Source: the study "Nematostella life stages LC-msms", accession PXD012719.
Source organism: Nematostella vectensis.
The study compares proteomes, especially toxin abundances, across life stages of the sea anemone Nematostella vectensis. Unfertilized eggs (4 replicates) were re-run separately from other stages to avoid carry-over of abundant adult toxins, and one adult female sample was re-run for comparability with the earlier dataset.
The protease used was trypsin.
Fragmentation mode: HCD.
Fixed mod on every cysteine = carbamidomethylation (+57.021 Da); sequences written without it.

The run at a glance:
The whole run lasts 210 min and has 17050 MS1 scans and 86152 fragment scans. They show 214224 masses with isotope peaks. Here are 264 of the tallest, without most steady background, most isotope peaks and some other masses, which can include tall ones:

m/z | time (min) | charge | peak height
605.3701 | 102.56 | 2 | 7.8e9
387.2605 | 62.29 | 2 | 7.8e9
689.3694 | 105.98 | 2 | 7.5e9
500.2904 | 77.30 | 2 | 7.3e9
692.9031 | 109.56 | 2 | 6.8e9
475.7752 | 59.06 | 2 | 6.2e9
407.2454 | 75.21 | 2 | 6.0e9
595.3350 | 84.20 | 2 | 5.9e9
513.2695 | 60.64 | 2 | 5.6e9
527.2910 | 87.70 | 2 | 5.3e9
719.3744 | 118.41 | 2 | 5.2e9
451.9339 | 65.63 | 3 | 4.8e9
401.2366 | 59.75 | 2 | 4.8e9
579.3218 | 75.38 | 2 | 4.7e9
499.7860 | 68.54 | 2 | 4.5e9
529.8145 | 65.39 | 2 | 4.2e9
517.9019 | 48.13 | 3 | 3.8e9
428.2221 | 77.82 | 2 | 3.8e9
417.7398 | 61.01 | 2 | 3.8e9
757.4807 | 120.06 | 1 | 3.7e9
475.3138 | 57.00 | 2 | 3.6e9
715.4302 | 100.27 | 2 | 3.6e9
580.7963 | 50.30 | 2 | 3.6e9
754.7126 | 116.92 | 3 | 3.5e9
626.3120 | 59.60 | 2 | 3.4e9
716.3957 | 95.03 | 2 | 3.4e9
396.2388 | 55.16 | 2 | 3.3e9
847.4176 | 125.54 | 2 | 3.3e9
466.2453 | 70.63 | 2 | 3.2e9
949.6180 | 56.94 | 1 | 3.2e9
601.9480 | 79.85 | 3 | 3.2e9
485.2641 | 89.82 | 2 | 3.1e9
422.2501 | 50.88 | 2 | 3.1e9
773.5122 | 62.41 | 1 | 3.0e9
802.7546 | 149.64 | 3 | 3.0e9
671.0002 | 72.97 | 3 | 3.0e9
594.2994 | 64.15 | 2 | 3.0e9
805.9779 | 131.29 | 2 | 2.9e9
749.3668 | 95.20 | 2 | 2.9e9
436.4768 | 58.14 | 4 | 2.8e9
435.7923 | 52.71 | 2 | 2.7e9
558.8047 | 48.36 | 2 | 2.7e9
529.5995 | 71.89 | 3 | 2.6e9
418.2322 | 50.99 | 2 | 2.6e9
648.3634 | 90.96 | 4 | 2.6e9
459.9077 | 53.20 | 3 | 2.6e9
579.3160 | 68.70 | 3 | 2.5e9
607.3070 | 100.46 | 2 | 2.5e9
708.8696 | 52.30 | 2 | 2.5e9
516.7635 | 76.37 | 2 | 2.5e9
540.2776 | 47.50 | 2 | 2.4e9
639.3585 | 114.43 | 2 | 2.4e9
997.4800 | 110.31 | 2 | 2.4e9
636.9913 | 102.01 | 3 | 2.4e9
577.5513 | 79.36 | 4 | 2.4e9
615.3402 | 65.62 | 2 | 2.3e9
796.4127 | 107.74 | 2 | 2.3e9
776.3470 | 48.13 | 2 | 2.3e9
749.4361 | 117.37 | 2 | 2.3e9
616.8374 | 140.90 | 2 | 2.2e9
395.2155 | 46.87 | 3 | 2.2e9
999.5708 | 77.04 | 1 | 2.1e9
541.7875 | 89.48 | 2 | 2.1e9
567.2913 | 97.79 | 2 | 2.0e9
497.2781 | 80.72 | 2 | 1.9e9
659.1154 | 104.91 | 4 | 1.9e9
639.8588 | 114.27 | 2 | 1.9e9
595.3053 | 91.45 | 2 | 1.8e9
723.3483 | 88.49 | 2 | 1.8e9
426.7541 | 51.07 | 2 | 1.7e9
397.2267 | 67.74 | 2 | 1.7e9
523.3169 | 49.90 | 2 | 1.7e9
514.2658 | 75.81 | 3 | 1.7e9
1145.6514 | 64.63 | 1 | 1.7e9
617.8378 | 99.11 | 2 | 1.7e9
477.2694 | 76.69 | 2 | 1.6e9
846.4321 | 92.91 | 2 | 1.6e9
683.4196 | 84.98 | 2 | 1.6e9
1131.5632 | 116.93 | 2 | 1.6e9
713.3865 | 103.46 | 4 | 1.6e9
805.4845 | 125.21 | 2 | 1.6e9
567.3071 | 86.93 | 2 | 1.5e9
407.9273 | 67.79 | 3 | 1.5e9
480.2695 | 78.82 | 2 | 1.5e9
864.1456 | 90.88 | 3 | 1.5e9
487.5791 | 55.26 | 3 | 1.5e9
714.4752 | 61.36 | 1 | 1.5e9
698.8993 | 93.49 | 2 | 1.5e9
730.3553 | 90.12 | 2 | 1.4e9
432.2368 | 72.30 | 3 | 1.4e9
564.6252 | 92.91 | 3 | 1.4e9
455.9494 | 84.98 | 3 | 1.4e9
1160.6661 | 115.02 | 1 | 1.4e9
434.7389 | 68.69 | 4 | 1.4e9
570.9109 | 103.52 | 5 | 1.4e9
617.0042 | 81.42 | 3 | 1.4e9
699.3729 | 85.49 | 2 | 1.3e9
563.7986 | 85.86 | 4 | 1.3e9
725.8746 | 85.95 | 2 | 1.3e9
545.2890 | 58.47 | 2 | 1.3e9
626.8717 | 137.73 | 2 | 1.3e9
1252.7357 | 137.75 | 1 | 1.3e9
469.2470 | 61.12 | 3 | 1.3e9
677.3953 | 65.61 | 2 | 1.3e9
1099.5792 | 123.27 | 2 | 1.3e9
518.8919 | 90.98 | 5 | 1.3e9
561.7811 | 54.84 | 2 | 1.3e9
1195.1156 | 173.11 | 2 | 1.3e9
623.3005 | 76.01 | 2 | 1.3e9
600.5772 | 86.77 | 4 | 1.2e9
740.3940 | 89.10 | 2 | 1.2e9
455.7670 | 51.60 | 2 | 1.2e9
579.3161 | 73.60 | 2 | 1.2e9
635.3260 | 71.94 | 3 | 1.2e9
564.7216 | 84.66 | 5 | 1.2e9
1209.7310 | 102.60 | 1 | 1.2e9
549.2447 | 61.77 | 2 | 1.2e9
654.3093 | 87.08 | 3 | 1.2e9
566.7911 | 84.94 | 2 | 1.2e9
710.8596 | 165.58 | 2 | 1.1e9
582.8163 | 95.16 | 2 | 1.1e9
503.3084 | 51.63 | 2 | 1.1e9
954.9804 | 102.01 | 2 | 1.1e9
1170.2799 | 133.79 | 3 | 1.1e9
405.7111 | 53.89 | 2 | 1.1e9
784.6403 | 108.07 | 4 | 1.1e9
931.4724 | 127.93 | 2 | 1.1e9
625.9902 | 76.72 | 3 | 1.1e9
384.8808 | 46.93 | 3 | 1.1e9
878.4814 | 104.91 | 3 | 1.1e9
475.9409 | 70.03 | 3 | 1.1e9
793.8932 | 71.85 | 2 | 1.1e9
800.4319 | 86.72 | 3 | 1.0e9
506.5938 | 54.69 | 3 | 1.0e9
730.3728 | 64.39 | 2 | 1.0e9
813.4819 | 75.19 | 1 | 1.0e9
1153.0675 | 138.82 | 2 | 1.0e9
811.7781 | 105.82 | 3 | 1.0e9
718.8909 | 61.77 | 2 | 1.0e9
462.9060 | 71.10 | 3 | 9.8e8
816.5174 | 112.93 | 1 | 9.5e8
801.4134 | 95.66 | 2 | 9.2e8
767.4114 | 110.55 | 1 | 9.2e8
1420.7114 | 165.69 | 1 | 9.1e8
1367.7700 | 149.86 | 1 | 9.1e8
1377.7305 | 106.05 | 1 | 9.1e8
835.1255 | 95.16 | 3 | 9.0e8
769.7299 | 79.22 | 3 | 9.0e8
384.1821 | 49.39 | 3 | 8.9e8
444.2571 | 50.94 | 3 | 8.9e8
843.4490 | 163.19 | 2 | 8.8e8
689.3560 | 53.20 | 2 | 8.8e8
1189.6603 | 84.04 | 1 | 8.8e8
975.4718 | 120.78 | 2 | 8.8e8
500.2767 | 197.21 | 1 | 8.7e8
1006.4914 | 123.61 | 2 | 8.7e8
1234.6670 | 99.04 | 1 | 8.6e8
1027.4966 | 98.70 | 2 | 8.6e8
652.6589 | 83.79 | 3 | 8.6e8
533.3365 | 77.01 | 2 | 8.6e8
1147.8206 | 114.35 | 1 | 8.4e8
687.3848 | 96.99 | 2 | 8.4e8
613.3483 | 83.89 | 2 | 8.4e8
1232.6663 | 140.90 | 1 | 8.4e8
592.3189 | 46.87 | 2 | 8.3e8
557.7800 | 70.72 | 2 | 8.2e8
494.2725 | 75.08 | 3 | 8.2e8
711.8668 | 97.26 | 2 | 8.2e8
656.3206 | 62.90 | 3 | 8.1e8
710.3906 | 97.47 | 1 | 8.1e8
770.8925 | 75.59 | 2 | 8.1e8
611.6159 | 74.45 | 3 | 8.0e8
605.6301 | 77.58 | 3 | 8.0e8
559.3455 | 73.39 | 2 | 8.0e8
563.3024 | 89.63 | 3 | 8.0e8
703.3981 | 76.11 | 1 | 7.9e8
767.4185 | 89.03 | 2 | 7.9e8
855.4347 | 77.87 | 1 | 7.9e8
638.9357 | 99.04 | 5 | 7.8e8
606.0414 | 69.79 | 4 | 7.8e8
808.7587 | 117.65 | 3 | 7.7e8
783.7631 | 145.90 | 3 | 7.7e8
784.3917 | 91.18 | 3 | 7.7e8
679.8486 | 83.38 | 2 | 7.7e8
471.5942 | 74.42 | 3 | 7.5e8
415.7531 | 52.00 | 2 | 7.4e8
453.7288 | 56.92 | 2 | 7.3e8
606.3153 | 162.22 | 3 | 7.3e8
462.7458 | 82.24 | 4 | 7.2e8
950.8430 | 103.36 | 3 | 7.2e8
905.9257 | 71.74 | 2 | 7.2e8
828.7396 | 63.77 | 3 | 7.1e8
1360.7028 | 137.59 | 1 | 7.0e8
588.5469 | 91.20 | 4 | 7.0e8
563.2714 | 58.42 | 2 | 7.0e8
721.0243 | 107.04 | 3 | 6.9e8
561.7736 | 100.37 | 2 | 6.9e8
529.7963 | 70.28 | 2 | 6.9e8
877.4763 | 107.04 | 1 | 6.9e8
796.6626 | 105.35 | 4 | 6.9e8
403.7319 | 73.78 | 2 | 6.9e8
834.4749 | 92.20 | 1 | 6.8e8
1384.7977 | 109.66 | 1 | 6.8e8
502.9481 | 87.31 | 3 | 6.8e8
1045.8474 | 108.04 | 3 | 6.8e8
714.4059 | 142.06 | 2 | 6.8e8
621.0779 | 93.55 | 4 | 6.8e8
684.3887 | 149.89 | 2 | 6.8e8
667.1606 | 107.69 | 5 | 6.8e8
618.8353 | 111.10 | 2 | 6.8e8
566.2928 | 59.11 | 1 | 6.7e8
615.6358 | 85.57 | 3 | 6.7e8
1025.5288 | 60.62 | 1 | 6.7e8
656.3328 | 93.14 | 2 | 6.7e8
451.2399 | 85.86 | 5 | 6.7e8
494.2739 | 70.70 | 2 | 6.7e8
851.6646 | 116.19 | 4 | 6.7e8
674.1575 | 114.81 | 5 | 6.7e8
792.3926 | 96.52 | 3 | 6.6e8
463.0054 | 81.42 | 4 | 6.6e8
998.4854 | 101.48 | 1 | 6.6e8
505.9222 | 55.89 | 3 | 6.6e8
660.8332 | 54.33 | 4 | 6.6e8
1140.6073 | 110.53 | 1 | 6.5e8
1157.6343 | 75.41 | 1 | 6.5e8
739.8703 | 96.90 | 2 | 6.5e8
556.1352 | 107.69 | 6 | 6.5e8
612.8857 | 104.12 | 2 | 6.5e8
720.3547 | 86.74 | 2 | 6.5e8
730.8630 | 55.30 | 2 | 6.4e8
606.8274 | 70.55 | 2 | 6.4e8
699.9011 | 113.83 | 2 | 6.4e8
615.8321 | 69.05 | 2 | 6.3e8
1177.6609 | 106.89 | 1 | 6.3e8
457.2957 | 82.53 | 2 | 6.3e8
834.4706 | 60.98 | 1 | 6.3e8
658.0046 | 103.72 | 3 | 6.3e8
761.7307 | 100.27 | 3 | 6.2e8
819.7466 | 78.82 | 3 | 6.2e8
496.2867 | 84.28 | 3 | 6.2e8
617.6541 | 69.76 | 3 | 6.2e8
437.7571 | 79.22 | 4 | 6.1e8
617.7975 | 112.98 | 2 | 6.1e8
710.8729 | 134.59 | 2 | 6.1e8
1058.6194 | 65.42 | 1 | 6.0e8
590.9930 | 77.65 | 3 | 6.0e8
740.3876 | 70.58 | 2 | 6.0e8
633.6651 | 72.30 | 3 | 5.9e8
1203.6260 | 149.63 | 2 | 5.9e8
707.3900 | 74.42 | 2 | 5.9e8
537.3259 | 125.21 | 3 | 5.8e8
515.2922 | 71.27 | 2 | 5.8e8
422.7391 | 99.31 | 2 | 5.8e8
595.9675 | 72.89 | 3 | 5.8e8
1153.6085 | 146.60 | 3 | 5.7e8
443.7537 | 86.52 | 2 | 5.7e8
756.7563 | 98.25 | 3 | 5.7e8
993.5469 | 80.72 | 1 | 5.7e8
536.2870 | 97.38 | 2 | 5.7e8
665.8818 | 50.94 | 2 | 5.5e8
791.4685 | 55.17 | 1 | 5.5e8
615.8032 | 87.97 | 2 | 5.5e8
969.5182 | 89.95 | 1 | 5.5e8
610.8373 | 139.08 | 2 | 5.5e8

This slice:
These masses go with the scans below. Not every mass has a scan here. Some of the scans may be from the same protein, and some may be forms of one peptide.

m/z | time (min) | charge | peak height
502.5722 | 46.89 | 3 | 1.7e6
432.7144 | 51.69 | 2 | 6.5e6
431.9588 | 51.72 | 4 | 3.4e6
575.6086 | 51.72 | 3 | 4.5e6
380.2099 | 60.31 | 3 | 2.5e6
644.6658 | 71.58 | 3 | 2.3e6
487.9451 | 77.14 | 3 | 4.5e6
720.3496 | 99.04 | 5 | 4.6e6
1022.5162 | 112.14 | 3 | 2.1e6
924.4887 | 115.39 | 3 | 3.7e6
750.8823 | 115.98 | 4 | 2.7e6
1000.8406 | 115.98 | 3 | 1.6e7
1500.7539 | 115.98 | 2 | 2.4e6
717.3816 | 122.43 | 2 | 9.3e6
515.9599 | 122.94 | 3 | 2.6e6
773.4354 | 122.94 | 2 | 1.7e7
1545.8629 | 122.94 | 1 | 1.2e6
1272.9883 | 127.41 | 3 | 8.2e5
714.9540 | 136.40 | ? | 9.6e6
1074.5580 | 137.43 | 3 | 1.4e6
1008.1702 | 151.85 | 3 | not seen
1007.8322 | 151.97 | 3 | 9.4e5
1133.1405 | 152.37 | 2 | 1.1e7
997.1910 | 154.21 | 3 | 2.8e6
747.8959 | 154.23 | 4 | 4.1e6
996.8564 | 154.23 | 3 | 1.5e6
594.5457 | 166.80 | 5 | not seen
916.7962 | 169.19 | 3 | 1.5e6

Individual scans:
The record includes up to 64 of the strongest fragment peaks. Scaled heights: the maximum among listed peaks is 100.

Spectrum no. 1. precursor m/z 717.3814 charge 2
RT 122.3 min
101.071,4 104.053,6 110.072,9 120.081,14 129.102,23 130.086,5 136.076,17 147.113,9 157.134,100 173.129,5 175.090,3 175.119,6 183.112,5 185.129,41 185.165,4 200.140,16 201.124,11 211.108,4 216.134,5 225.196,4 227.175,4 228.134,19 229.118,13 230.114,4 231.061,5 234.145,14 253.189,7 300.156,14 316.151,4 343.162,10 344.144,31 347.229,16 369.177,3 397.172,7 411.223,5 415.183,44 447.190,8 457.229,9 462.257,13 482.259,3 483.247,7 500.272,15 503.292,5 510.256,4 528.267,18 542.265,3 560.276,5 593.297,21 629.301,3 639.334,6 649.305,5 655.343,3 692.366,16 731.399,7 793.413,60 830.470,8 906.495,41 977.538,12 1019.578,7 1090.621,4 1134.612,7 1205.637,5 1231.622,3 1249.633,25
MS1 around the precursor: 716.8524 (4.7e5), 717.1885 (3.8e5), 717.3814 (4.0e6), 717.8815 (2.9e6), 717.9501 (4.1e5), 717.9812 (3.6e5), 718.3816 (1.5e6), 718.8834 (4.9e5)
Peptide: AIDDLITVMDLSK
Conf.: 0.99
Source protein: Ku domain-containing protein (NEMVEDRAFT_v1g245417, A7SI21)
Fragment matches: 147.113 y1 | 234.145 y2 | 347.229 y3 | 462.257 y4 | 593.297 y5 | 692.366 y6 | 793.413 y7 | 906.495 y8 | 1019.578 y9 | 1134.612 y10 | 1249.633 y11 | 185.129 b2 | 300.156 b3 | 415.183 b4 | 528.267 b5 | 129.102 y1-18 | 130.086 y1-17 | 216.134 y2-18 | 1231.622 y11-18 | 397.172 b4-18 | 510.256 b5-18 | 157.134 a2 | 500.272 a5 | 173.129 int TV-28 | 183.112 int TV-18 | 201.124 int TV | 227.175 int LI | 229.118 int ID | 231.061 int DD | 316.151 int DLS | 344.144 int IDD | 447.190 int TVMD | 457.229 int IDDL | 104.053 imm(M)

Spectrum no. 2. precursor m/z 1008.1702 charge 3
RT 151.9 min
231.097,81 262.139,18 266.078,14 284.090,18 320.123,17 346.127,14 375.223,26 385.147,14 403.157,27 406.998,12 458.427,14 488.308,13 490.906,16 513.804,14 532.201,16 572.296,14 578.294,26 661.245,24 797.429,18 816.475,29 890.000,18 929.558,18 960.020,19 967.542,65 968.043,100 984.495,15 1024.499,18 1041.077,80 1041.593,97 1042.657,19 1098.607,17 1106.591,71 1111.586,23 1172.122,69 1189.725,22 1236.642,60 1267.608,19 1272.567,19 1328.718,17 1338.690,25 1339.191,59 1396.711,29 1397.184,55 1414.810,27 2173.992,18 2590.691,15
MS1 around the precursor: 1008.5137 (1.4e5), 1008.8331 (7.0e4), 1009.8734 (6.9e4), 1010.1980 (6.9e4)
Peptide: TEDGFEMMFGVNHLSHFLLTNLLLDK as its M+1 isotope
Conf.: 0.99
Source protein: Uncharacterized protein (NEMVEDRAFT_v1g190533, A7SJM9)
Fragment matches: 262.139 y2 | 375.223 y3 | 488.308 y4 | 816.475 y7 | 929.558 y8 | 1042.657 y9 | 1189.725 y10 | 967.542 y17^2 | 1041.077 y18^2 | 1106.591 y19^2 | 1172.122 y20^2 | 1236.642 y21^2 | 1338.690 y23^2 | 231.097 b2 | 346.127 b3 | 1267.608 b22^2 | 532.201 b5-18 | 661.245 b6-18 | 320.123 int DGF | 968.043 y17^2 M+1 | 1339.191 y23^2 M+1

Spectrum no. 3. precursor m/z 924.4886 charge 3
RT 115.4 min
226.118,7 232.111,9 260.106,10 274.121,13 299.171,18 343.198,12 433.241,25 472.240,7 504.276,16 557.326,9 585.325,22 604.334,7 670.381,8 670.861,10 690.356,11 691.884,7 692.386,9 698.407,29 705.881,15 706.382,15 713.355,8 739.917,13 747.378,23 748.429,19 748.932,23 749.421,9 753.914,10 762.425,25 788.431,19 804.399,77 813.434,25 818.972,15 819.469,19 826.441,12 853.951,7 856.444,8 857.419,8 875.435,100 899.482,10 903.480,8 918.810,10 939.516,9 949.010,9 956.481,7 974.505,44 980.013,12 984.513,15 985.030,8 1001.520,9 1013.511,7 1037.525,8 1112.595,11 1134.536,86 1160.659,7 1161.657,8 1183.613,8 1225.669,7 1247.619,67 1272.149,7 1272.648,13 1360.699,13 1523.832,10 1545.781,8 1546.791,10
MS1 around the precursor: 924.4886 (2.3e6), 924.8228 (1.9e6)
Peptide: KVDELLDGNKLNAIICVAGGWAGGTAK as its M+1 isotope
Conf.: 0.50
Alternatives: KVDELLDGNKLN(+0.98)AIICVAGGWAGGTAK (confidence 0.35)
Source protein: Dihydropteridine reductase (NEMVEDRAFT_v1g242045, A7S0R5)
Fragment matches (first sequence): 433.241 y5 | 504.276 y6 | 690.356 y7 | 747.378 y8 | 804.399 y9 | 875.435 y10 | 974.505 y11 | 1134.536 y12 | 1247.619 y13 | 1360.699 y14 | 1545.781 y16 | 1272.149 y25^2 | 343.198 b3 | 472.240 b4 | 585.325 b5 | 698.407 b6 | 813.434 b7 | 1112.595 b10 | 1225.669 b11 | 705.881 b13^2 | 1523.832 b14 | 762.425 b14^2 | 818.972 b15^2 | 857.419 y10-18 | 604.334 b11-18^2 | 753.914 b14-17^2 | 939.516 b17-18^2 | 557.326 a5 | 232.111 int CV-28 | 260.106 int CV | 274.121 int IC | 299.171 int LNA | 706.382 b13^2 M+1 | 819.469 b15^2 M+1 | 1272.648 y25^2 M+1 | 1546.791 y16 M+1

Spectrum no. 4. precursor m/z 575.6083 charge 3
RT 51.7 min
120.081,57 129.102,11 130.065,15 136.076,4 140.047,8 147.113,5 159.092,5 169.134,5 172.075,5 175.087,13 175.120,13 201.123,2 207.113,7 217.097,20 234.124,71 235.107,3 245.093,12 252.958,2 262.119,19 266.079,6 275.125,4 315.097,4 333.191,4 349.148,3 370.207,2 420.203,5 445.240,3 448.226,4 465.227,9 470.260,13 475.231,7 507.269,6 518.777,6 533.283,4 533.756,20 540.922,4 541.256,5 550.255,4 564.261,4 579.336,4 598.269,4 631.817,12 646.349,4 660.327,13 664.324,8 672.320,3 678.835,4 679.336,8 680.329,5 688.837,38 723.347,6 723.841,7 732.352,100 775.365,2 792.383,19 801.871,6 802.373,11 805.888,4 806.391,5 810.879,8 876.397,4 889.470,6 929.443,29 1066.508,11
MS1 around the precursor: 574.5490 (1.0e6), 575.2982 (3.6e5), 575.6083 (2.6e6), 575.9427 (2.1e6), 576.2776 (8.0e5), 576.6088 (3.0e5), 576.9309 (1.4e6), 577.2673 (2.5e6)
Peptide: NFSGGPVHHQMLNMR
Conf.: 0.99
Source protein: Elav-like protein (A0A1C9KCT6)
Fragment matches: 175.120 y1 | 420.203 y3 | 533.283 y4 | 664.324 y5 | 792.383 y6 | 929.443 y7 | 465.227 y7^2 | 1066.508 y8 | 533.756 y8^2 | 631.817 y10^2 | 660.327 y11^2 | 688.837 y12^2 | 732.352 y13^2 | 805.888 y14^2 | 262.119 b2 | 349.148 b3 | 775.365 y6-17 | 680.329 y12-17^2 | 723.347 y13-18^2 | 723.841 y13-17^2 | 245.093 b2-17 | 234.124 a2 | 207.113 int FS-28 | 217.097 int FS-18 | 235.107 int FS | 275.125 int HH | 120.081 imm(F) | 806.391 y14^2 M+1

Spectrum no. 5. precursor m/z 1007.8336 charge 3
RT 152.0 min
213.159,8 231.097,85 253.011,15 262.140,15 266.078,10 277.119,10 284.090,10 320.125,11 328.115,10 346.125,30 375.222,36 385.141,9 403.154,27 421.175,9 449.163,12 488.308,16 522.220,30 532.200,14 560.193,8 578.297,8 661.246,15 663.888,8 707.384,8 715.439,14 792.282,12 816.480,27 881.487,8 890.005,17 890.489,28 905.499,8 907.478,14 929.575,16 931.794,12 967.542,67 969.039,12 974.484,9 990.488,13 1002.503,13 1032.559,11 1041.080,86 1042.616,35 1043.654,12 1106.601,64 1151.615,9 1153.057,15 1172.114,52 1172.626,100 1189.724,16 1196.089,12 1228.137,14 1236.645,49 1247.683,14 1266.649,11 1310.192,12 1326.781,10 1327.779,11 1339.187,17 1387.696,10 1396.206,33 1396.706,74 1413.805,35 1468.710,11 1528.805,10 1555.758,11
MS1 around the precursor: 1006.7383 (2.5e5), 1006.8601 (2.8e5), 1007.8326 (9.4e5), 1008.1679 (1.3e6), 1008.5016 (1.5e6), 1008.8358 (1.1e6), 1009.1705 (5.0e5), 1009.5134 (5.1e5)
Peptide: TEDGFEMMFGVNHLSHFLLTNLLLDK
Conf.: 0.99
Source protein: Uncharacterized protein (NEMVEDRAFT_v1g190533, A7SJM9)
Fragment matches: 262.140 y2 | 375.222 y3 | 488.308 y4 | 715.439 y6 | 816.480 y7 | 929.575 y8 | 1189.724 y10 | 1326.781 y11 | 663.888 y11^2 | 1413.805 y12 | 967.542 y17^2 | 1041.080 y18^2 | 1106.601 y19^2 | 1172.114 y20^2 | 1236.645 y21^2 | 1310.192 y22^2 | 1396.206 y24^2 | 231.097 b2 | 346.125 b3 | 1032.559 y18-17^2 | 1228.137 y21-17^2 | 1387.696 y24-17^2 | 328.115 b3-18 | 385.141 b4-18 | 532.200 b5-18 | 661.246 b6-18 | 792.282 b7-18 | 277.119 int FE | 320.125 int DGF | 449.163 int EDGF | 1327.779 y11 M+1 | 1396.706 y24^2 M+1

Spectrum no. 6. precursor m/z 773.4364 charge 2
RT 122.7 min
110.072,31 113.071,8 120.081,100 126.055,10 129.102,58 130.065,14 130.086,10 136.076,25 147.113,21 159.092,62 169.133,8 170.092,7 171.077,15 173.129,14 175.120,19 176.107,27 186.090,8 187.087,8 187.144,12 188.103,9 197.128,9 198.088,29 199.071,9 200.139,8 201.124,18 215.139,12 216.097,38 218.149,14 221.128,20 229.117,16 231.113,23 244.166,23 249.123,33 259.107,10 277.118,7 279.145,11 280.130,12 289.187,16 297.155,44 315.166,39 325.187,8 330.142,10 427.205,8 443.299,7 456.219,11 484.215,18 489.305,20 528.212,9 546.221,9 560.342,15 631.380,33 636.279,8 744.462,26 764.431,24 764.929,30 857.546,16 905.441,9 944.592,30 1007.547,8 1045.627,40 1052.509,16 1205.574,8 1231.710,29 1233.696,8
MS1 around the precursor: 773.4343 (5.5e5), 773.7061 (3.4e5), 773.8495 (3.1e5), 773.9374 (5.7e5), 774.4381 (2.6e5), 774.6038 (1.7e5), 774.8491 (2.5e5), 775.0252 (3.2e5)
Peptide: QSVWTSLIAASIAAK
Conf.: 0.99
Source protein: Dihydropteridine reductase (NEMVEDRAFT_v1g242045, A7S0R5)
Fragment matches: 147.113 y1 | 218.149 y2 | 289.187 y3 | 489.305 y5 | 560.342 y6 | 631.380 y7 | 744.462 y8 | 857.546 y9 | 944.592 y10 | 1045.627 y11 | 1231.710 y12 | 216.097 b2 | 315.166 b3 | 129.102 y1-18 | 130.086 y1-17 | 200.139 y2-18 | 201.124 y2-17 | 198.088 b2-18 | 199.071 b2-17 | 297.155 b3-18 | 484.215 b4-17 | 188.103 a2 | 764.431 precursor-18^2 | 764.929 precursor-17^2 | 159.092 imm(W)

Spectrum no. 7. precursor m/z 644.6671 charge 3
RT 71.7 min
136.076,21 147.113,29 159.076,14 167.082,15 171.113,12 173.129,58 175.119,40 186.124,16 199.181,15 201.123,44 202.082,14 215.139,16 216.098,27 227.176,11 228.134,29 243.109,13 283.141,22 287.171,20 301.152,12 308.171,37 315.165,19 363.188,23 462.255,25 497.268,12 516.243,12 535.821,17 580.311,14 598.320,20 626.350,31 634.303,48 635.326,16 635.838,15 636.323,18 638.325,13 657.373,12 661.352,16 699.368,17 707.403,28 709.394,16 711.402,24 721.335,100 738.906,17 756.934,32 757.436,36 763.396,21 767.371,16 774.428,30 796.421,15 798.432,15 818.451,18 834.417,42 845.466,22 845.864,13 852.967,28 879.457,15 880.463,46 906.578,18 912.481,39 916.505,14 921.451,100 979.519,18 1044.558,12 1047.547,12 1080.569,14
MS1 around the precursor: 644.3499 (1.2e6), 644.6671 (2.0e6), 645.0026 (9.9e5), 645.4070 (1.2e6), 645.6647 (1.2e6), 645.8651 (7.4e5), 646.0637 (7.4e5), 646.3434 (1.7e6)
Peptide: DGKPVTLSNVSISGDVSEK
Conf.: 0.99
Source protein: DUF3456 domain-containing protein (NEMVEDRAFT_v1g97340, A7RY51)
Fragment matches: 147.113 y1 | 363.188 y3 | 462.255 y4 | 634.303 y6 | 721.335 y7 | 834.417 y8 | 921.451 y9 | 880.463 y17^2 | 301.152 b3 | 497.268 b5 | 598.320 b6 | 711.402 b7 | 798.432 b8 | 912.481 b9 | 283.141 b3-18 | 580.311 b6-18 | 1080.569 b11-18 | 315.165 int LSN

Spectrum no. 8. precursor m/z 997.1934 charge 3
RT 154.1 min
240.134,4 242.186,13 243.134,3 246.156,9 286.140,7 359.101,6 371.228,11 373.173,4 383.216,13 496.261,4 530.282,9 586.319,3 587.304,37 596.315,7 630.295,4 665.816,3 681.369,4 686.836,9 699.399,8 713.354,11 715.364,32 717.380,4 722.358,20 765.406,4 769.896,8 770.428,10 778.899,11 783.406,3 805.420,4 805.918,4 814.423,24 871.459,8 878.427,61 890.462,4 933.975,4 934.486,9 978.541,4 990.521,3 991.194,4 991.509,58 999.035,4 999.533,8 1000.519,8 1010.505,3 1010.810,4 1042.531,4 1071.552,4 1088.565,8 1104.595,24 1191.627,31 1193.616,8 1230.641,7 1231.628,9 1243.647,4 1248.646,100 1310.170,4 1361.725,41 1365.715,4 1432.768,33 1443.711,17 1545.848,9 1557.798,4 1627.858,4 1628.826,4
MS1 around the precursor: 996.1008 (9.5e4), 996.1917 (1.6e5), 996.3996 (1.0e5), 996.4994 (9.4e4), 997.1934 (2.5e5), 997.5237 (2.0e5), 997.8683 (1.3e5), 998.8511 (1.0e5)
Peptide: LKEGTGIDWATAEALALGSLLYQGFHAR as its M+1 isotope
Conf.: 0.99
Source protein: Transketolase-like pyrimidine-binding domain-containing protein (NEMVEDRAFT_v1g183837, A7RZQ9)
Fragment matches: 246.156 y2 | 383.216 y3 | 530.282 y4 | 587.304 y5 | 715.364 y6 | 878.427 y7 | 991.509 y8 | 496.261 y8^2 | 1104.595 y9 | 1191.627 y10 | 596.315 y10^2 | 1248.646 y11 | 1361.725 y12 | 681.369 y12^2 | 1432.768 y13 | 1545.848 y14 | 1230.641 y23^2 | 242.186 b2 | 371.228 b3 | 586.319 b6 | 699.399 b7 | 814.423 b8 | 1000.519 b9 | 1071.552 b10 | 686.836 b13^2 | 1443.711 b14 | 722.358 b14^2 | 778.899 b15^2 | 999.533 b20^2 | 1231.628 y11-17 | 1193.616 y22-17^2 | 713.354 b14-18^2 | 769.896 b15-18^2 | 805.420 b16-18^2 | 890.462 b18-18^2 | 933.975 b19-18^2 | 934.486 b19-17^2 | 990.521 b20-18^2 | 286.140 int GID | 373.173 int ATAE | 805.918 b16-18^2 M+1

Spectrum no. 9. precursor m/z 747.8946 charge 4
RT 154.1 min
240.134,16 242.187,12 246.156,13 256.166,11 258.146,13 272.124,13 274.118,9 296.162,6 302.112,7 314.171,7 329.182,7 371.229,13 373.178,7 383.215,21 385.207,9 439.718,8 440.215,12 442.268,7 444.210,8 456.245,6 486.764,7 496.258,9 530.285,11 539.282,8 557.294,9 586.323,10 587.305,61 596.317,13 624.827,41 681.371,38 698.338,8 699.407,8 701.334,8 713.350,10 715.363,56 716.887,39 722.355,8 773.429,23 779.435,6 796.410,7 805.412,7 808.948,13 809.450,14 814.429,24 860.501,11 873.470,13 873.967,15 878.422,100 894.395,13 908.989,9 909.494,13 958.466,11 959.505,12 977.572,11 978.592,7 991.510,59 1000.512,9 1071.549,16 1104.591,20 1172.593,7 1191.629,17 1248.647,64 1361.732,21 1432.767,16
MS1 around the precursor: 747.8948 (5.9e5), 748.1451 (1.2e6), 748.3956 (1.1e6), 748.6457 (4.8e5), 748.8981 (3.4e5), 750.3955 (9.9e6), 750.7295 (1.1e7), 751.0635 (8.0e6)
Peptide: LKEGTGIDWATAEALALGSLLYQGFHAR
Conf.: 0.99
Source protein: Transketolase-like pyrimidine-binding domain-containing protein (NEMVEDRAFT_v1g183837, A7RZQ9)
Fragment matches: 246.156 y2 | 383.215 y3 | 530.285 y4 | 587.305 y5 | 715.363 y6 | 878.422 y7 | 439.718 y7^2 | 991.510 y8 | 496.258 y8^2 | 1104.591 y9 | 1191.629 y10 | 596.317 y10^2 | 1248.647 y11 | 624.827 y11^2 | 1361.732 y12 | 681.371 y12^2 | 1432.767 y13 | 716.887 y13^2 | 773.429 y14^2 | 808.948 y15^2 | 873.470 y16^2 | 908.989 y17^2 | 959.505 y18^2 | 242.187 b2 | 371.229 b3 | 586.323 b6 | 699.407 b7 | 814.429 b8 | 1000.512 b9 | 1071.549 b10 | 1172.593 b11 | 722.355 b14^2 | 698.338 y6-17 | 713.350 b14-18^2 | 805.412 b16-18^2 | 240.134 int KE-18 | 256.166 int ALA | 258.146 int KE | 272.124 int AEA | 274.118 int DW-28 | 296.162 int EAL-18 | 302.112 int DW | 314.171 int EAL | 329.182 int GTGI | 385.207 int AEAL | 809.450 y15^2 M+1 | 873.967 y16^2 M+1 | 909.494 y17^2 M+1

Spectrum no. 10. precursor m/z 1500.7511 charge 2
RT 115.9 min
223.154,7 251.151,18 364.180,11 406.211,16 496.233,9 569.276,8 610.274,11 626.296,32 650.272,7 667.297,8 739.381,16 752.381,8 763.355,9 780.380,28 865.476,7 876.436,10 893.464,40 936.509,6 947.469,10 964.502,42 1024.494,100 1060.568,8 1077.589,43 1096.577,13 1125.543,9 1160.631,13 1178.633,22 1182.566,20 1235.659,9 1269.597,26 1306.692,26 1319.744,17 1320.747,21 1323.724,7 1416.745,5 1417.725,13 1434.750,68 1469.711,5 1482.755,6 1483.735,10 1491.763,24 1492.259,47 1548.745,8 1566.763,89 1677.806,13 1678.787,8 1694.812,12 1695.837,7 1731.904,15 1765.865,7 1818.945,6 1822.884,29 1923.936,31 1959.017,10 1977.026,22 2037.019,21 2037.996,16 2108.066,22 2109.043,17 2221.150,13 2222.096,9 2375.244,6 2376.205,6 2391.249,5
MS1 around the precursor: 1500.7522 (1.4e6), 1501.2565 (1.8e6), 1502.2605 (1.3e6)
Peptide: HLMNNGLLALTGAQPSLSGTPGMLGYGMAK
Conf.: 0.90
Source protein: Dihydropteridine reductase (NEMVEDRAFT_v1g242045, A7S0R5)
Fragment matches: 406.211 y4 | 569.276 y5 | 626.296 y6 | 739.381 y7 | 1024.494 y10 | 1125.543 y11 | 1182.566 y12 | 1269.597 y13 | 1469.711 y15 | 1566.763 y16 | 1694.812 y17 | 1765.865 y18 | 1822.884 y19 | 1923.936 y20 | 2037.019 y21 | 2108.066 y22 | 2221.150 y23 | 2391.249 y25 | 251.151 b2 | 496.233 b4 | 610.274 b5 | 667.297 b6 | 780.380 b7 | 893.464 b8 | 964.502 b9 | 1077.589 b10 | 1178.633 b11 | 1235.659 b12 | 1306.692 b13 | 1434.750 b14 | 1731.904 b17 | 1818.945 b18 | 1977.026 b20 | 2375.244 b24 | 1548.745 y16-18 | 1677.806 y17-17 | 364.180 b3-18 | 650.272 b6-17 | 763.355 b7-17 | 876.436 b8-17 | 947.469 b9-17 | 1060.568 b10-17 | 1160.631 b11-18 | 1416.745 b14-18 | 1417.725 b14-17 | 1959.017 b20-18 | 223.154 a2 | 865.476 a8 | 936.509 a9 | 1491.763 precursor-18^2 | 1492.259 precursor-17^2

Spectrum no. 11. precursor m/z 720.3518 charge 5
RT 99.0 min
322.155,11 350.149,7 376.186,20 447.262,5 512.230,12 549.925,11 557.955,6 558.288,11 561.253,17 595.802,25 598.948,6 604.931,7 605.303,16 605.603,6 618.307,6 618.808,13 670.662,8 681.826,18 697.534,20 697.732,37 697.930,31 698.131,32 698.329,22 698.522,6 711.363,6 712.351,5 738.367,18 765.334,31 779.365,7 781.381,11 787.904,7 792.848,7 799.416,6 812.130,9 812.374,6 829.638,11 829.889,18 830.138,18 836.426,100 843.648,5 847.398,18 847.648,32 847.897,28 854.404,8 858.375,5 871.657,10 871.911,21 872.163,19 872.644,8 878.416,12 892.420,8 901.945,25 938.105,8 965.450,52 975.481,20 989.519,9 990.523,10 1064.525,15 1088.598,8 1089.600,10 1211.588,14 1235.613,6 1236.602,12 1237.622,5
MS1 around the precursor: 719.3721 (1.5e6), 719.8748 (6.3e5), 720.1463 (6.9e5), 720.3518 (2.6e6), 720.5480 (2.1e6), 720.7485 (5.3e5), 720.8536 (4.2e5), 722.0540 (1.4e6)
Peptide: LPAAMSTLHDMSPGTHFMPVIGDTSMNPTEVRR as its M+1 isotope
Conf.: 0.90
Source protein: Transketolase-like pyrimidine-binding domain-containing protein (NEMVEDRAFT_v1g183837, A7RZQ9)
Fragment matches: 595.802 y10^2 | 681.826 y12^2 | 738.367 y13^2 | 787.904 y14^2 | 836.426 y15^2 | 557.955 y15^3 | 901.945 y16^2 | 975.481 y17^2 | 781.381 y21^3 | 892.420 y24^3 | 938.105 y25^3 | 697.534 y32^5 | 549.925 b16^3 | 598.948 b17^3 | 558.288 y15^3 M+1 | 697.732 y32^5 M+1 | 697.930 y32^5 M+2 | 698.131 y32^5 M+3

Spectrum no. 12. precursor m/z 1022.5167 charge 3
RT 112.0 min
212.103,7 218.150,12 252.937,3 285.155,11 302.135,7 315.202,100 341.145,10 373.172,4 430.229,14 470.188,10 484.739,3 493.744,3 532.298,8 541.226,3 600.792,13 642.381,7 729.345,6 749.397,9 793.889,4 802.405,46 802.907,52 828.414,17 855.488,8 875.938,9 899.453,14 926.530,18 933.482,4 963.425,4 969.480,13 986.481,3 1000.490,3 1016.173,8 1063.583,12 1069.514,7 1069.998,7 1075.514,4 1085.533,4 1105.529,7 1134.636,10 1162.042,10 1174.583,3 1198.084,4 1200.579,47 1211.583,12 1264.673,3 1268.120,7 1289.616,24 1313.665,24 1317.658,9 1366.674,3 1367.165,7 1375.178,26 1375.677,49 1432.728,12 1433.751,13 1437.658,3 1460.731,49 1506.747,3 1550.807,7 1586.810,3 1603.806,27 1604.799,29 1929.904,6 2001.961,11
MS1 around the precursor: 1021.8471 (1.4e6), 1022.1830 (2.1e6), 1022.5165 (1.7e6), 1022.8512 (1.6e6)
Peptide: AREWWVASVDLFPNEEAHANVIVDPAK as its M+2 isotope
Conf.: 0.99
Source protein: Dihydropteridine reductase (NEMVEDRAFT_v1g242045, A7S0R5)
Fragment matches: 218.150 y2 | 315.202 y3 | 430.229 y4 | 642.381 y6 | 855.488 y8 | 926.530 y9 | 1063.583 y10 | 532.298 y10^2 | 1134.636 y11 | 1506.747 y14 | 1603.806 y15 | 802.405 y15^2 | 875.938 y16^2 | 729.345 b5 | 828.414 b6 | 899.453 b7 | 986.481 b8 | 493.744 b8^2 | 1200.579 b10 | 600.792 b10^2 | 1313.665 b11 | 1460.731 b12 | 1929.904 b16 | 1069.514 b18^2 | 1162.042 b20^2 | 1211.583 b21^2 | 1268.120 b22^2 | 1317.658 b23^2 | 1375.178 b24^2 | 1375.677 y13-17 | 793.889 y15-17^2 | 484.739 b8-18^2 | 1432.728 a12 | 1016.173 precursor-17^3 | 212.103 int PN | 285.155 int ANV | 302.135 int SVD | 341.145 int PNE | 373.172 int ASVD | 470.188 int PNEE | 541.226 int PNEEA | 802.907 y15^2 M+1 | 1604.799 y15 M+1

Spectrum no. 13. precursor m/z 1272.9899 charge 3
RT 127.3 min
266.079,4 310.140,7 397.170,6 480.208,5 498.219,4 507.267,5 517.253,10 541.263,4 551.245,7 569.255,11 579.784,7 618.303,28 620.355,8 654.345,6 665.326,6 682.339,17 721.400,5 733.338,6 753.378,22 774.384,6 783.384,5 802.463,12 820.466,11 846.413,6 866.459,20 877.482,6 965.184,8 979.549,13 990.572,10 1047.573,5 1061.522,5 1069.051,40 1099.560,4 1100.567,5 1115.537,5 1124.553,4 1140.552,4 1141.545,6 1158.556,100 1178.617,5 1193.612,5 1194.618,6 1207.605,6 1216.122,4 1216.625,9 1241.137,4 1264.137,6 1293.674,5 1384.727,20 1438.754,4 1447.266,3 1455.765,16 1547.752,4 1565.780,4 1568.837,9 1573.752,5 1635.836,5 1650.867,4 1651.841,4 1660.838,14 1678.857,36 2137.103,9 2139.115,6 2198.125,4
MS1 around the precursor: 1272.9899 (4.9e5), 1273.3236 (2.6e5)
Peptide: AAVHQLTVGLGMDGNTLPPDSTALAILPNTLDTPMNR as its M+2 isotope
Conf.: 0.99
Source protein: Dihydropteridine reductase (NEMVEDRAFT_v1g242045, A7S0R5)
Fragment matches: 517.253 y4 | 618.303 y5 | 733.338 y6 | 846.413 y7 | 1061.522 y9 | 1158.556 y10 | 579.784 y10^2 | 1384.727 y12 | 1455.765 y13 | 1568.837 y14 | 2137.103 y20 | 1069.051 y20^2 | 1547.752 y30^2 | 507.267 b5 | 620.355 b6 | 721.400 b7 | 820.466 b8 | 877.482 b9 | 990.572 b10 | 1178.617 b12 | 1293.674 b13 | 1565.780 b16 | 783.384 b16^2 | 1678.857 b17 | 1216.122 b25^2 | 1140.552 y10-18 | 1141.545 y10-17 | 1438.754 y13-17 | 802.463 b8-18 | 774.384 b16-18^2 | 1660.838 b17-18 | 1115.537 b23-17^2 | 1207.605 b25-17^2 | 1264.137 b26-17^2 | 1650.867 a17 | 310.140 int PPD | 397.170 int PPDS | 498.219 int PPDST | 541.263 int PNTLD | 569.255 int PPDSTA | 1216.625 b25^2 M+1

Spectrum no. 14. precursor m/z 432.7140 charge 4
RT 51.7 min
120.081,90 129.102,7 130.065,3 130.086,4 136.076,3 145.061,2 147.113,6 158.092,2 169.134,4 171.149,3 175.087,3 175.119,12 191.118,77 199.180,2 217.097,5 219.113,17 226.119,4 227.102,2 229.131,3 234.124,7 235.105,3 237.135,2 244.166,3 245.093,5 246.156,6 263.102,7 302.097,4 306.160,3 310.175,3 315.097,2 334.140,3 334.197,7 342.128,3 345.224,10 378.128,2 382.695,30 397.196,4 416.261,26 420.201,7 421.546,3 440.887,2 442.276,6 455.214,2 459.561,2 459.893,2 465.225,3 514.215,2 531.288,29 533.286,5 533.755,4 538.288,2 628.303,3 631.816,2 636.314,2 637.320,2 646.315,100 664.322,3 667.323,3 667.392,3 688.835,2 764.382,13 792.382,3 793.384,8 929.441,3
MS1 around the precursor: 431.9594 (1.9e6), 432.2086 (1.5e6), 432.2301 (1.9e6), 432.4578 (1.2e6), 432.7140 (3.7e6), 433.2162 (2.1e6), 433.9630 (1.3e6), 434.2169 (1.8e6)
Peptide: NFSGGPVHHQMLNMR as its M+3 isotope
Conf.: 0.80
Alternatives: N(+0.98)FSGGPVHHQMLNMR as its M+2 isotope (confidence 0.10)
Source protein: Elav-like protein (A0A1C9KCT6)
Fragment matches (first sequence): 175.119 y1 | 306.160 y2 | 420.201 y3 | 533.286 y4 | 664.322 y5 | 792.382 y6 | 929.441 y7 | 465.225 y7^2 | 533.755 y8^2 | 631.816 y10^2 | 421.546 y10^3 | 688.835 y12^2 | 459.561 y12^3 | 158.092 y1-17 | 245.093 b2-17 | 234.124 a2 | 120.081 imm(F) | 459.893 y12^3 M+1 | 793.384 y6 M+1

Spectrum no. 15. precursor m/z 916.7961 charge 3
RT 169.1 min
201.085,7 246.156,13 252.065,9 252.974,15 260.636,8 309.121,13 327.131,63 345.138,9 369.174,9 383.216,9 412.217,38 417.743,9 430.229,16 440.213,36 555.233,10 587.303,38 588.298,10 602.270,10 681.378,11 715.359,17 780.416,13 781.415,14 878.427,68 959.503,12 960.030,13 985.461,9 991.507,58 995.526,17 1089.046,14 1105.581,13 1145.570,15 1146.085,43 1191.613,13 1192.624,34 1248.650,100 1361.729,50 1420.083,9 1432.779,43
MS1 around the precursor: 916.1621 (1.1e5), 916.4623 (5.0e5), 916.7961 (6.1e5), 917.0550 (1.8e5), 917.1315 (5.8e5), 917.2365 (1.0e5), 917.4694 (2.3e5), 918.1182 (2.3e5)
Peptide: EGTGIDWATAEALALGSLLYQGFHAR as its M+1 isotope
Conf.: 0.99
Source protein: Transketolase-like pyrimidine-binding domain-containing protein (NEMVEDRAFT_v1g183837, A7RZQ9)
Fragment matches: 246.156 y2 | 383.216 y3 | 587.303 y5 | 715.359 y6 | 878.427 y7 | 991.507 y8 | 1191.613 y10 | 1248.650 y11 | 1361.729 y12 | 681.378 y12^2 | 1432.779 y13 | 959.503 y18^2 | 1145.570 y21^2 | 345.138 b4 | 327.131 b4-18 | 440.213 b5-18 | 555.233 b6-18 | 201.085 int AE | 1192.624 y10 M+1

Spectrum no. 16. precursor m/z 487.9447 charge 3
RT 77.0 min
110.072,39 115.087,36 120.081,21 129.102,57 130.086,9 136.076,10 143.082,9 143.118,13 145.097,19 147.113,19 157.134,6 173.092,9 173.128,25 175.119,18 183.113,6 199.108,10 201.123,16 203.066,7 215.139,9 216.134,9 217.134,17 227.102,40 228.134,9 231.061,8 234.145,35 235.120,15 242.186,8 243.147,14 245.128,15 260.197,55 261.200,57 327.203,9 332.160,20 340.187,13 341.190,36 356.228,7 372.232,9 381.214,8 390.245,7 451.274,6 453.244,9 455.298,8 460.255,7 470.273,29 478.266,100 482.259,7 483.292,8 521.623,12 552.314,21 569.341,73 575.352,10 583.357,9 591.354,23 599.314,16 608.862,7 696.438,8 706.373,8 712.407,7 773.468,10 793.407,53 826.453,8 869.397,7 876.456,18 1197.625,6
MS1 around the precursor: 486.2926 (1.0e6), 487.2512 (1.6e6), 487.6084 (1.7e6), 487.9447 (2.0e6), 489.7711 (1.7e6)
Peptide: none found

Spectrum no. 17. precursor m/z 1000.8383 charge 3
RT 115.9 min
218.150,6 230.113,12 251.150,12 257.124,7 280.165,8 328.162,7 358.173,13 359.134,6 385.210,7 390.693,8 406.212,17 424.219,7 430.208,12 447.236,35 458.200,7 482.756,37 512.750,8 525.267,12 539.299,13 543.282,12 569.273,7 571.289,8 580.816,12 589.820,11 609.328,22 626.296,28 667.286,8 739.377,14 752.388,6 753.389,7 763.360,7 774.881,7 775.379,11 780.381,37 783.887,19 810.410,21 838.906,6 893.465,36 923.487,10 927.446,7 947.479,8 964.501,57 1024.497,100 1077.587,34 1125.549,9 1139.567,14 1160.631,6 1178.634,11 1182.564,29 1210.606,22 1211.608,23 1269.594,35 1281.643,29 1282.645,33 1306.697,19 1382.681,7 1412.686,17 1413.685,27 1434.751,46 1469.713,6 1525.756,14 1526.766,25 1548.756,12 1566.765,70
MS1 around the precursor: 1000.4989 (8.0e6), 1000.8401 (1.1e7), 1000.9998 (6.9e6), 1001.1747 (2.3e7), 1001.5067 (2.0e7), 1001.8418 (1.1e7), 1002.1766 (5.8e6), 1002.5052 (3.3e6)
Same neutral mass as scan 10, at another charge and at about the same time. Shared peaks include that scan's y6, y7, y10, y11, y12, y13, y15 and y16.
Peptide: HLMNNGLLALTGAQPSLSGTPGMLGYGMAK
Conf.: 0.99
Source protein: Dihydropteridine reductase (NEMVEDRAFT_v1g242045, A7S0R5)
Fragment matches: 218.150 y2 | 406.212 y4 | 569.273 y5 | 626.296 y6 | 739.377 y7 | 927.446 y9 | 1024.497 y10 | 512.750 y10^2 | 1125.549 y11 | 1182.564 y12 | 1269.594 y13 | 1382.681 y14 | 1469.713 y15 | 1566.765 y16 | 783.887 y16^2 | 251.150 b2 | 780.381 b7 | 390.693 b7^2 | 893.465 b8 | 447.236 b8^2 | 964.501 b9 | 482.756 b9^2 | 1077.587 b10 | 539.299 b10^2 | 1178.634 b11 | 589.820 b11^2 | 1306.697 b13 | 1434.751 b14 | 1548.756 y16-18 | 774.881 y16-18^2 | 775.379 y16-17^2 | 838.906 y17-18^2 | 763.360 b7-17 | 947.479 b9-17 | 1160.631 b11-18 | 580.816 b11-18^2 | 609.328 b12-18^2 | 752.388 a7 | 230.113 int TGA | 257.124 int GAQ | 358.173 int TGAQ | 385.210 int PSLS
Further peaks fit a co-eluting peptide: FNGGVLMAADTLGSYGSLAR, 2+, precursor 1000.49. Ions: 753.389 y7 | 810.410 y8 | 1139.567 y11 | 1210.606 y12 | 1281.643 y13 | 1412.686 y14

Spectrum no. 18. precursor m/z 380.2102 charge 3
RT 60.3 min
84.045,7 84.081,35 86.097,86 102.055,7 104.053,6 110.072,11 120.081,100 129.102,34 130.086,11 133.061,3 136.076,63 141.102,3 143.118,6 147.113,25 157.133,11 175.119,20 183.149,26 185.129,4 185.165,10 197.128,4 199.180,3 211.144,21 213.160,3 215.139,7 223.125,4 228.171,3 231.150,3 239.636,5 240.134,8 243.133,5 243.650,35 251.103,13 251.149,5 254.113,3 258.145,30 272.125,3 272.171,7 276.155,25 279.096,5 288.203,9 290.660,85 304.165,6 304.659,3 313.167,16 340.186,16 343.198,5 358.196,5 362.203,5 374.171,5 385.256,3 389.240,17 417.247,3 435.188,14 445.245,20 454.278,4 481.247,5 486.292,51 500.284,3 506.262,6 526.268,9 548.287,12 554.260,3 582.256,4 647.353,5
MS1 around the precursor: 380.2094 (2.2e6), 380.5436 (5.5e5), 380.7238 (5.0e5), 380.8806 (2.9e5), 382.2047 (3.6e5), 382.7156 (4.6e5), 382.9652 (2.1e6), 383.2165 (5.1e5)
Peptide: VKDYFPLEK
Conf.: 0.99
Source protein: Ku domain-containing protein (NEMVEDRAFT_v1g245417, A7SI21)
Fragment matches: 147.113 y1 | 276.155 y2 | 389.240 y3 | 486.292 y4 | 243.650 y4^2 | 228.171 b2 | 343.198 b3 | 506.262 b4 | 129.102 y1-18 | 130.086 y1-17 | 258.145 y2-18 | 211.144 b2-17 | 215.139 int LE-28 | 243.133 int LE | 251.103 int DY-28 | 279.096 int DY | 340.186 int PLE | 554.260 int KDYF | 84.045 imm(E-18) | 84.081 imm(K-17) | 86.097 imm(L/I) | 102.055 imm(E) | 120.081 imm(F) | 136.076 imm(Y)

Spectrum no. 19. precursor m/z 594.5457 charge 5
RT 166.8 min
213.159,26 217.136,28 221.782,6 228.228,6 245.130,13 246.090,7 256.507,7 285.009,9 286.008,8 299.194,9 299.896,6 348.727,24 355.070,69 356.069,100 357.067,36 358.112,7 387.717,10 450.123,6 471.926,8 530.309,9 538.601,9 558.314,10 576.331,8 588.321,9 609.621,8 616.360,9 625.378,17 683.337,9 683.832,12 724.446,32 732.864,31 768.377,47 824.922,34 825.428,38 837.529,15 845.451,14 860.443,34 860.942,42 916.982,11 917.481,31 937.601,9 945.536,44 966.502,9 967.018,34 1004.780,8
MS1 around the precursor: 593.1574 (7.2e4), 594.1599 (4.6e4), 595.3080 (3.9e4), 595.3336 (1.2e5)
Peptide: AALRNVVIVVVLAIAVYFIREHCQGR as its M+2 isotope
Conf.: 0.90
Source protein: Uncharacterized protein (NEMVEDRAFT_v1g190533, A7SJM9)
Fragment matches: 683.337 y10^2 | 732.864 y11^2 | 768.377 y12^2 | 824.922 y13^2 | 860.443 y14^2 | 916.982 y15^2 | 966.502 y16^2 | 625.378 b6 | 724.446 b7 | 837.529 b8 | 825.428 y13^2 M+1 | 860.942 y14^2 M+1 | 917.481 y15^2 M+1

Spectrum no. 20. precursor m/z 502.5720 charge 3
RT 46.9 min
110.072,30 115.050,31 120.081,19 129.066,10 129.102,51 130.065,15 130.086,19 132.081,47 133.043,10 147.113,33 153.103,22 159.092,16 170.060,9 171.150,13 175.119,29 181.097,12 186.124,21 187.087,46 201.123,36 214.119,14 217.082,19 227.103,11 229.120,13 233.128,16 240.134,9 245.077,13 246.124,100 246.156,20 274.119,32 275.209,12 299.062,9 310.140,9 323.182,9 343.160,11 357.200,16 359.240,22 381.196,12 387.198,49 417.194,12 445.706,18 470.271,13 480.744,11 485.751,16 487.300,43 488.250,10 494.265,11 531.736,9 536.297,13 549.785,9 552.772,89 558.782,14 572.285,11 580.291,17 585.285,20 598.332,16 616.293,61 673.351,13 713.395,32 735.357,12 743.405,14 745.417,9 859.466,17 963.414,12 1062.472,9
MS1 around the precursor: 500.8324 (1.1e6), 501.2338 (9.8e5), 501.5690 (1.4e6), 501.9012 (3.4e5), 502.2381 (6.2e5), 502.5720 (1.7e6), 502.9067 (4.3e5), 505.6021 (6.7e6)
Peptide: SWDEQNNEVQKK as its M+1 isotope
Conf.: 0.99
Source protein: Dihydropteridine reductase (NEMVEDRAFT_v1g242045, A7S0R5)
Fragment matches: 147.113 y1 | 275.209 y2 | 745.417 y6 | 859.466 y7 | 494.265 y8^2 | 558.782 y9^2 | 616.293 y10^2 | 274.119 b2 | 129.102 y1-18 | 130.086 y1-17 | 485.751 y8-17^2 | 549.785 y9-18^2 | 246.124 a2 | 343.160 int NEV | 159.092 imm(W)

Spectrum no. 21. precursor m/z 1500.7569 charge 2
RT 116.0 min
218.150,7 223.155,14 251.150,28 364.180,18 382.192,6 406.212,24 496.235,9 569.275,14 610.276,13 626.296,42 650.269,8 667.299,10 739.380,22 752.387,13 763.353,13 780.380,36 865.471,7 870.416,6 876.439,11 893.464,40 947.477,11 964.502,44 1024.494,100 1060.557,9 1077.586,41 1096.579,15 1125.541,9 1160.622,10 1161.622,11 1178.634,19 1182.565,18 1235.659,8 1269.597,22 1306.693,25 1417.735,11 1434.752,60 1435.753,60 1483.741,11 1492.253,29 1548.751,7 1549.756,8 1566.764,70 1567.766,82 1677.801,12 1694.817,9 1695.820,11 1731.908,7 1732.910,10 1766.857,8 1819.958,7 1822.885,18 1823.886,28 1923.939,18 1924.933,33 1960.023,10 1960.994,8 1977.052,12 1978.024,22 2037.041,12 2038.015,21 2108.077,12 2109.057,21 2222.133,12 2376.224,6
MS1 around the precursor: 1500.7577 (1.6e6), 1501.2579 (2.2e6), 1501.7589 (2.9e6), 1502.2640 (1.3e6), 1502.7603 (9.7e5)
The same neutral mass as scan 17, in a different charge state and at about the same time. Recurring here: scan 17's y5, y6, y7, y10, y11, y12, y13 and y16.
Peptide: HLMNNGLLALTGAQPSLSGTPGMLGYGMAK
Conf.: 0.99
Source protein: Dihydropteridine reductase (NEMVEDRAFT_v1g242045, A7S0R5)
Fragment matches: 218.150 y2 | 406.212 y4 | 569.275 y5 | 626.296 y6 | 739.380 y7 | 870.416 y8 | 1024.494 y10 | 1125.541 y11 | 1182.565 y12 | 1269.597 y13 | 1566.764 y16 | 1694.817 y17 | 1822.885 y19 | 1923.939 y20 | 251.150 b2 | 382.192 b3 | 496.235 b4 | 610.276 b5 | 667.299 b6 | 780.380 b7 | 893.464 b8 | 964.502 b9 | 1077.586 b10 | 1178.634 b11 | 1235.659 b12 | 1306.693 b13 | 1434.752 b14 | 1731.908 b17 | 1548.751 y16-18 | 1677.801 y17-17 | 364.180 b3-18 | 650.269 b6-17 | 763.353 b7-17 | 876.439 b8-17 | 947.477 b9-17 | 1060.557 b10-17 | 1160.622 b11-18 | 1417.735 b14-17 | 223.155 a2 | 752.387 a7 | 865.471 a8 | 1492.253 precursor-17^2 | 1161.622 b11-18 M+1 | 1435.753 b14 M+1 | 1549.756 y16-18 M+1 | 1567.766 y16 M+1 | 1695.820 y17 M+1 | 1732.910 b17 M+1 | 1823.886 y19 M+1 | 1924.933 y20 M+1

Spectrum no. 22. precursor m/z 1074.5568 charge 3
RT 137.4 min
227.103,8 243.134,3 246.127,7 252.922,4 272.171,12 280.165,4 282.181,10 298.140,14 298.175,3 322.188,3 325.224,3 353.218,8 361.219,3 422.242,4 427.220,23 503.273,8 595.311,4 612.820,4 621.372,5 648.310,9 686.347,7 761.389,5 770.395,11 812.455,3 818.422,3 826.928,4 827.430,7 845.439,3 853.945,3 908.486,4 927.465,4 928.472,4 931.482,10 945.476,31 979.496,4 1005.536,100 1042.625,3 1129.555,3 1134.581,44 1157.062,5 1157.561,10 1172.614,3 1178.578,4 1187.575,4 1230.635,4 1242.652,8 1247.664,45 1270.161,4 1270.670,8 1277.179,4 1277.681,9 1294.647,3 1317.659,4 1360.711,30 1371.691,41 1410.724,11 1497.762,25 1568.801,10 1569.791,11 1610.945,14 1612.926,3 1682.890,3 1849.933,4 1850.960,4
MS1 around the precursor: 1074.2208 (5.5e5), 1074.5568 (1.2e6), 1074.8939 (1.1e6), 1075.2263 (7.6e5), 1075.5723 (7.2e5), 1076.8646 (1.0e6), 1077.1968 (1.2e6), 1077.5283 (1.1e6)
Peptide: ALHPNDPSLPSLEPAIASYLEPSAEFLSVR as its M+1 isotope
Conf.: 0.99
Source protein: Ku domain-containing protein (NEMVEDRAFT_v1g245417, A7SI21)
Fragment matches: 361.219 y3 | 621.372 y5 | 908.486 y8 | 1005.536 y9 | 503.273 y9^2 | 1134.581 y10 | 1247.664 y11 | 1410.724 y12 | 1497.762 y13 | 1568.801 y14 | 322.188 b3 | 648.310 b6 | 945.476 b9 | 1129.555 b11 | 1242.652 b12 | 1371.691 b13 | 686.347 b13^2 | 770.395 b15^2 | 826.928 b16^2 | 1230.635 y11-17 | 927.465 b9-18 | 612.820 b12-18^2 | 761.389 b15-18^2 | 818.422 b16-17^2 | 853.945 b17-17^2 | 227.103 int EP | 243.134 int LE | 280.165 int PSL-18 | 282.181 int PAI | 298.140 int EPA | 298.175 int PSL | 353.218 int PAIA | 427.220 int PSLE | 595.311 int PSLEPA | 827.430 b16^2 M+1 | 928.472 b9-18 M+1

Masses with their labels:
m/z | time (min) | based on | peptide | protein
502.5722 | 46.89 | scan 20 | SWDEQNNEVQKK as its M+1 isotope | Dihydropteridine reductase (A7S0R5)
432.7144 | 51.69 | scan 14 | NFSGGPVHHQMLNMR as its M+3 isotope (uncertain) | Elav-like protein (A0A1C9KCT6)
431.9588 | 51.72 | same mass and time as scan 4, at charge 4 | NFSGGPVHHQMLNMR | Elav-like protein (A0A1C9KCT6)
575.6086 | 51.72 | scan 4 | NFSGGPVHHQMLNMR | Elav-like protein (A0A1C9KCT6)
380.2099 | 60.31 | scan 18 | VKDYFPLEK | Ku domain-containing protein (A7SI21)
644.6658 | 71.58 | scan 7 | DGKPVTLSNVSISGDVSEK | DUF3456 domain-containing protein (A7RY51)
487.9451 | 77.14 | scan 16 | no label | -
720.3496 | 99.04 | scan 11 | LPAAMSTLHDMSPGTHFMPVIGDTSMNPTEVRR as its M+1 isotope | Transketolase-like pyrimidine-binding domain-containing protein (A7RZQ9)
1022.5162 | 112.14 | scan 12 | AREWWVASVDLFPNEEAHANVIVDPAK as its M+2 isotope | Dihydropteridine reductase (A7S0R5)
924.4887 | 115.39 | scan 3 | KVDELLDGNKLNAIICVAGGWAGGTAK as its M+1 isotope (uncertain) | Dihydropteridine reductase (A7S0R5)
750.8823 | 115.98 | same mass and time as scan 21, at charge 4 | HLMNNGLLALTGAQPSLSGTPGMLGYGMAK | Dihydropteridine reductase (A7S0R5)
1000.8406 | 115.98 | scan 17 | HLMNNGLLALTGAQPSLSGTPGMLGYGMAK | Dihydropteridine reductase (A7S0R5)
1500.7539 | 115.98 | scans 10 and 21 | HLMNNGLLALTGAQPSLSGTPGMLGYGMAK | Dihydropteridine reductase (A7S0R5)
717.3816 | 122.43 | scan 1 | AIDDLITVMDLSK | Ku domain-containing protein (A7SI21)
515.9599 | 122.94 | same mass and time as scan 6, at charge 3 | QSVWTSLIAASIAAK | Dihydropteridine reductase (A7S0R5)
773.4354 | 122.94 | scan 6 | QSVWTSLIAASIAAK | Dihydropteridine reductase (A7S0R5)
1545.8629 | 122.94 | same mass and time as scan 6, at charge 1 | QSVWTSLIAASIAAK | Dihydropteridine reductase (A7S0R5)
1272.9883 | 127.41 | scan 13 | AAVHQLTVGLGMDGNTLPPDSTALAILPNTLDTPMNR as its M+2 isotope | Dihydropteridine reductase (A7S0R5)
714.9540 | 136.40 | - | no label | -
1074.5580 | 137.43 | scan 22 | ALHPNDPSLPSLEPAIASYLEPSAEFLSVR as its M+1 isotope | Ku domain-containing protein (A7SI21)
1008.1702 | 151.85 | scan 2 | TEDGFEMMFGVNHLSHFLLTNLLLDK as its M+1 isotope | Uncharacterized protein (A7SJM9)
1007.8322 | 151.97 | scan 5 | TEDGFEMMFGVNHLSHFLLTNLLLDK | Uncharacterized protein (A7SJM9)
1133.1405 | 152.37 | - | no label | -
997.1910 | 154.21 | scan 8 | LKEGTGIDWATAEALALGSLLYQGFHAR as its M+1 isotope | Transketolase-like pyrimidine-binding domain-containing protein (A7RZQ9)
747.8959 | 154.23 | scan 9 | LKEGTGIDWATAEALALGSLLYQGFHAR | Transketolase-like pyrimidine-binding domain-containing protein (A7RZQ9)
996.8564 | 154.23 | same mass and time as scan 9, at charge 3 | LKEGTGIDWATAEALALGSLLYQGFHAR | Transketolase-like pyrimidine-binding domain-containing protein (A7RZQ9)
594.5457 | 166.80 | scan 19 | AALRNVVIVVVLAIAVYFIREHCQGR as its M+2 isotope | Uncharacterized protein (A7SJM9)
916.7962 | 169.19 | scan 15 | EGTGIDWATAEALALGSLLYQGFHAR as its M+1 isotope | Transketolase-like pyrimidine-binding domain-containing protein (A7RZQ9)

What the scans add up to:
- Scans 1, 18 and 22: 3 peptides of Ku domain-containing protein (NEMVEDRAFT_v1g245417, A7SI21). These scans cover residues 252-264, 298-327 and 334-342 of its 483 residues.
- Scans 2, 5 and 19: 2 peptides of Uncharacterized protein (NEMVEDRAFT_v1g190533, A7SJM9). These scans cover residues 2-27 and 134-159 of its 316 residues.
- Scans 3, 6, 10, 12, 13, 17, 20 and 21: 6 peptides of Dihydropteridine reductase (NEMVEDRAFT_v1g242045, A7S0R5). These scans cover residues 29-93 and 107-188 of its 244 residues.
- Scans 8, 9, 11 and 15: 3 peptides of Transketolase-like pyrimidine-binding domain-containing protein (NEMVEDRAFT_v1g183837, A7RZQ9). These scans cover residues 20-47 and 229-261 of its 379 residues.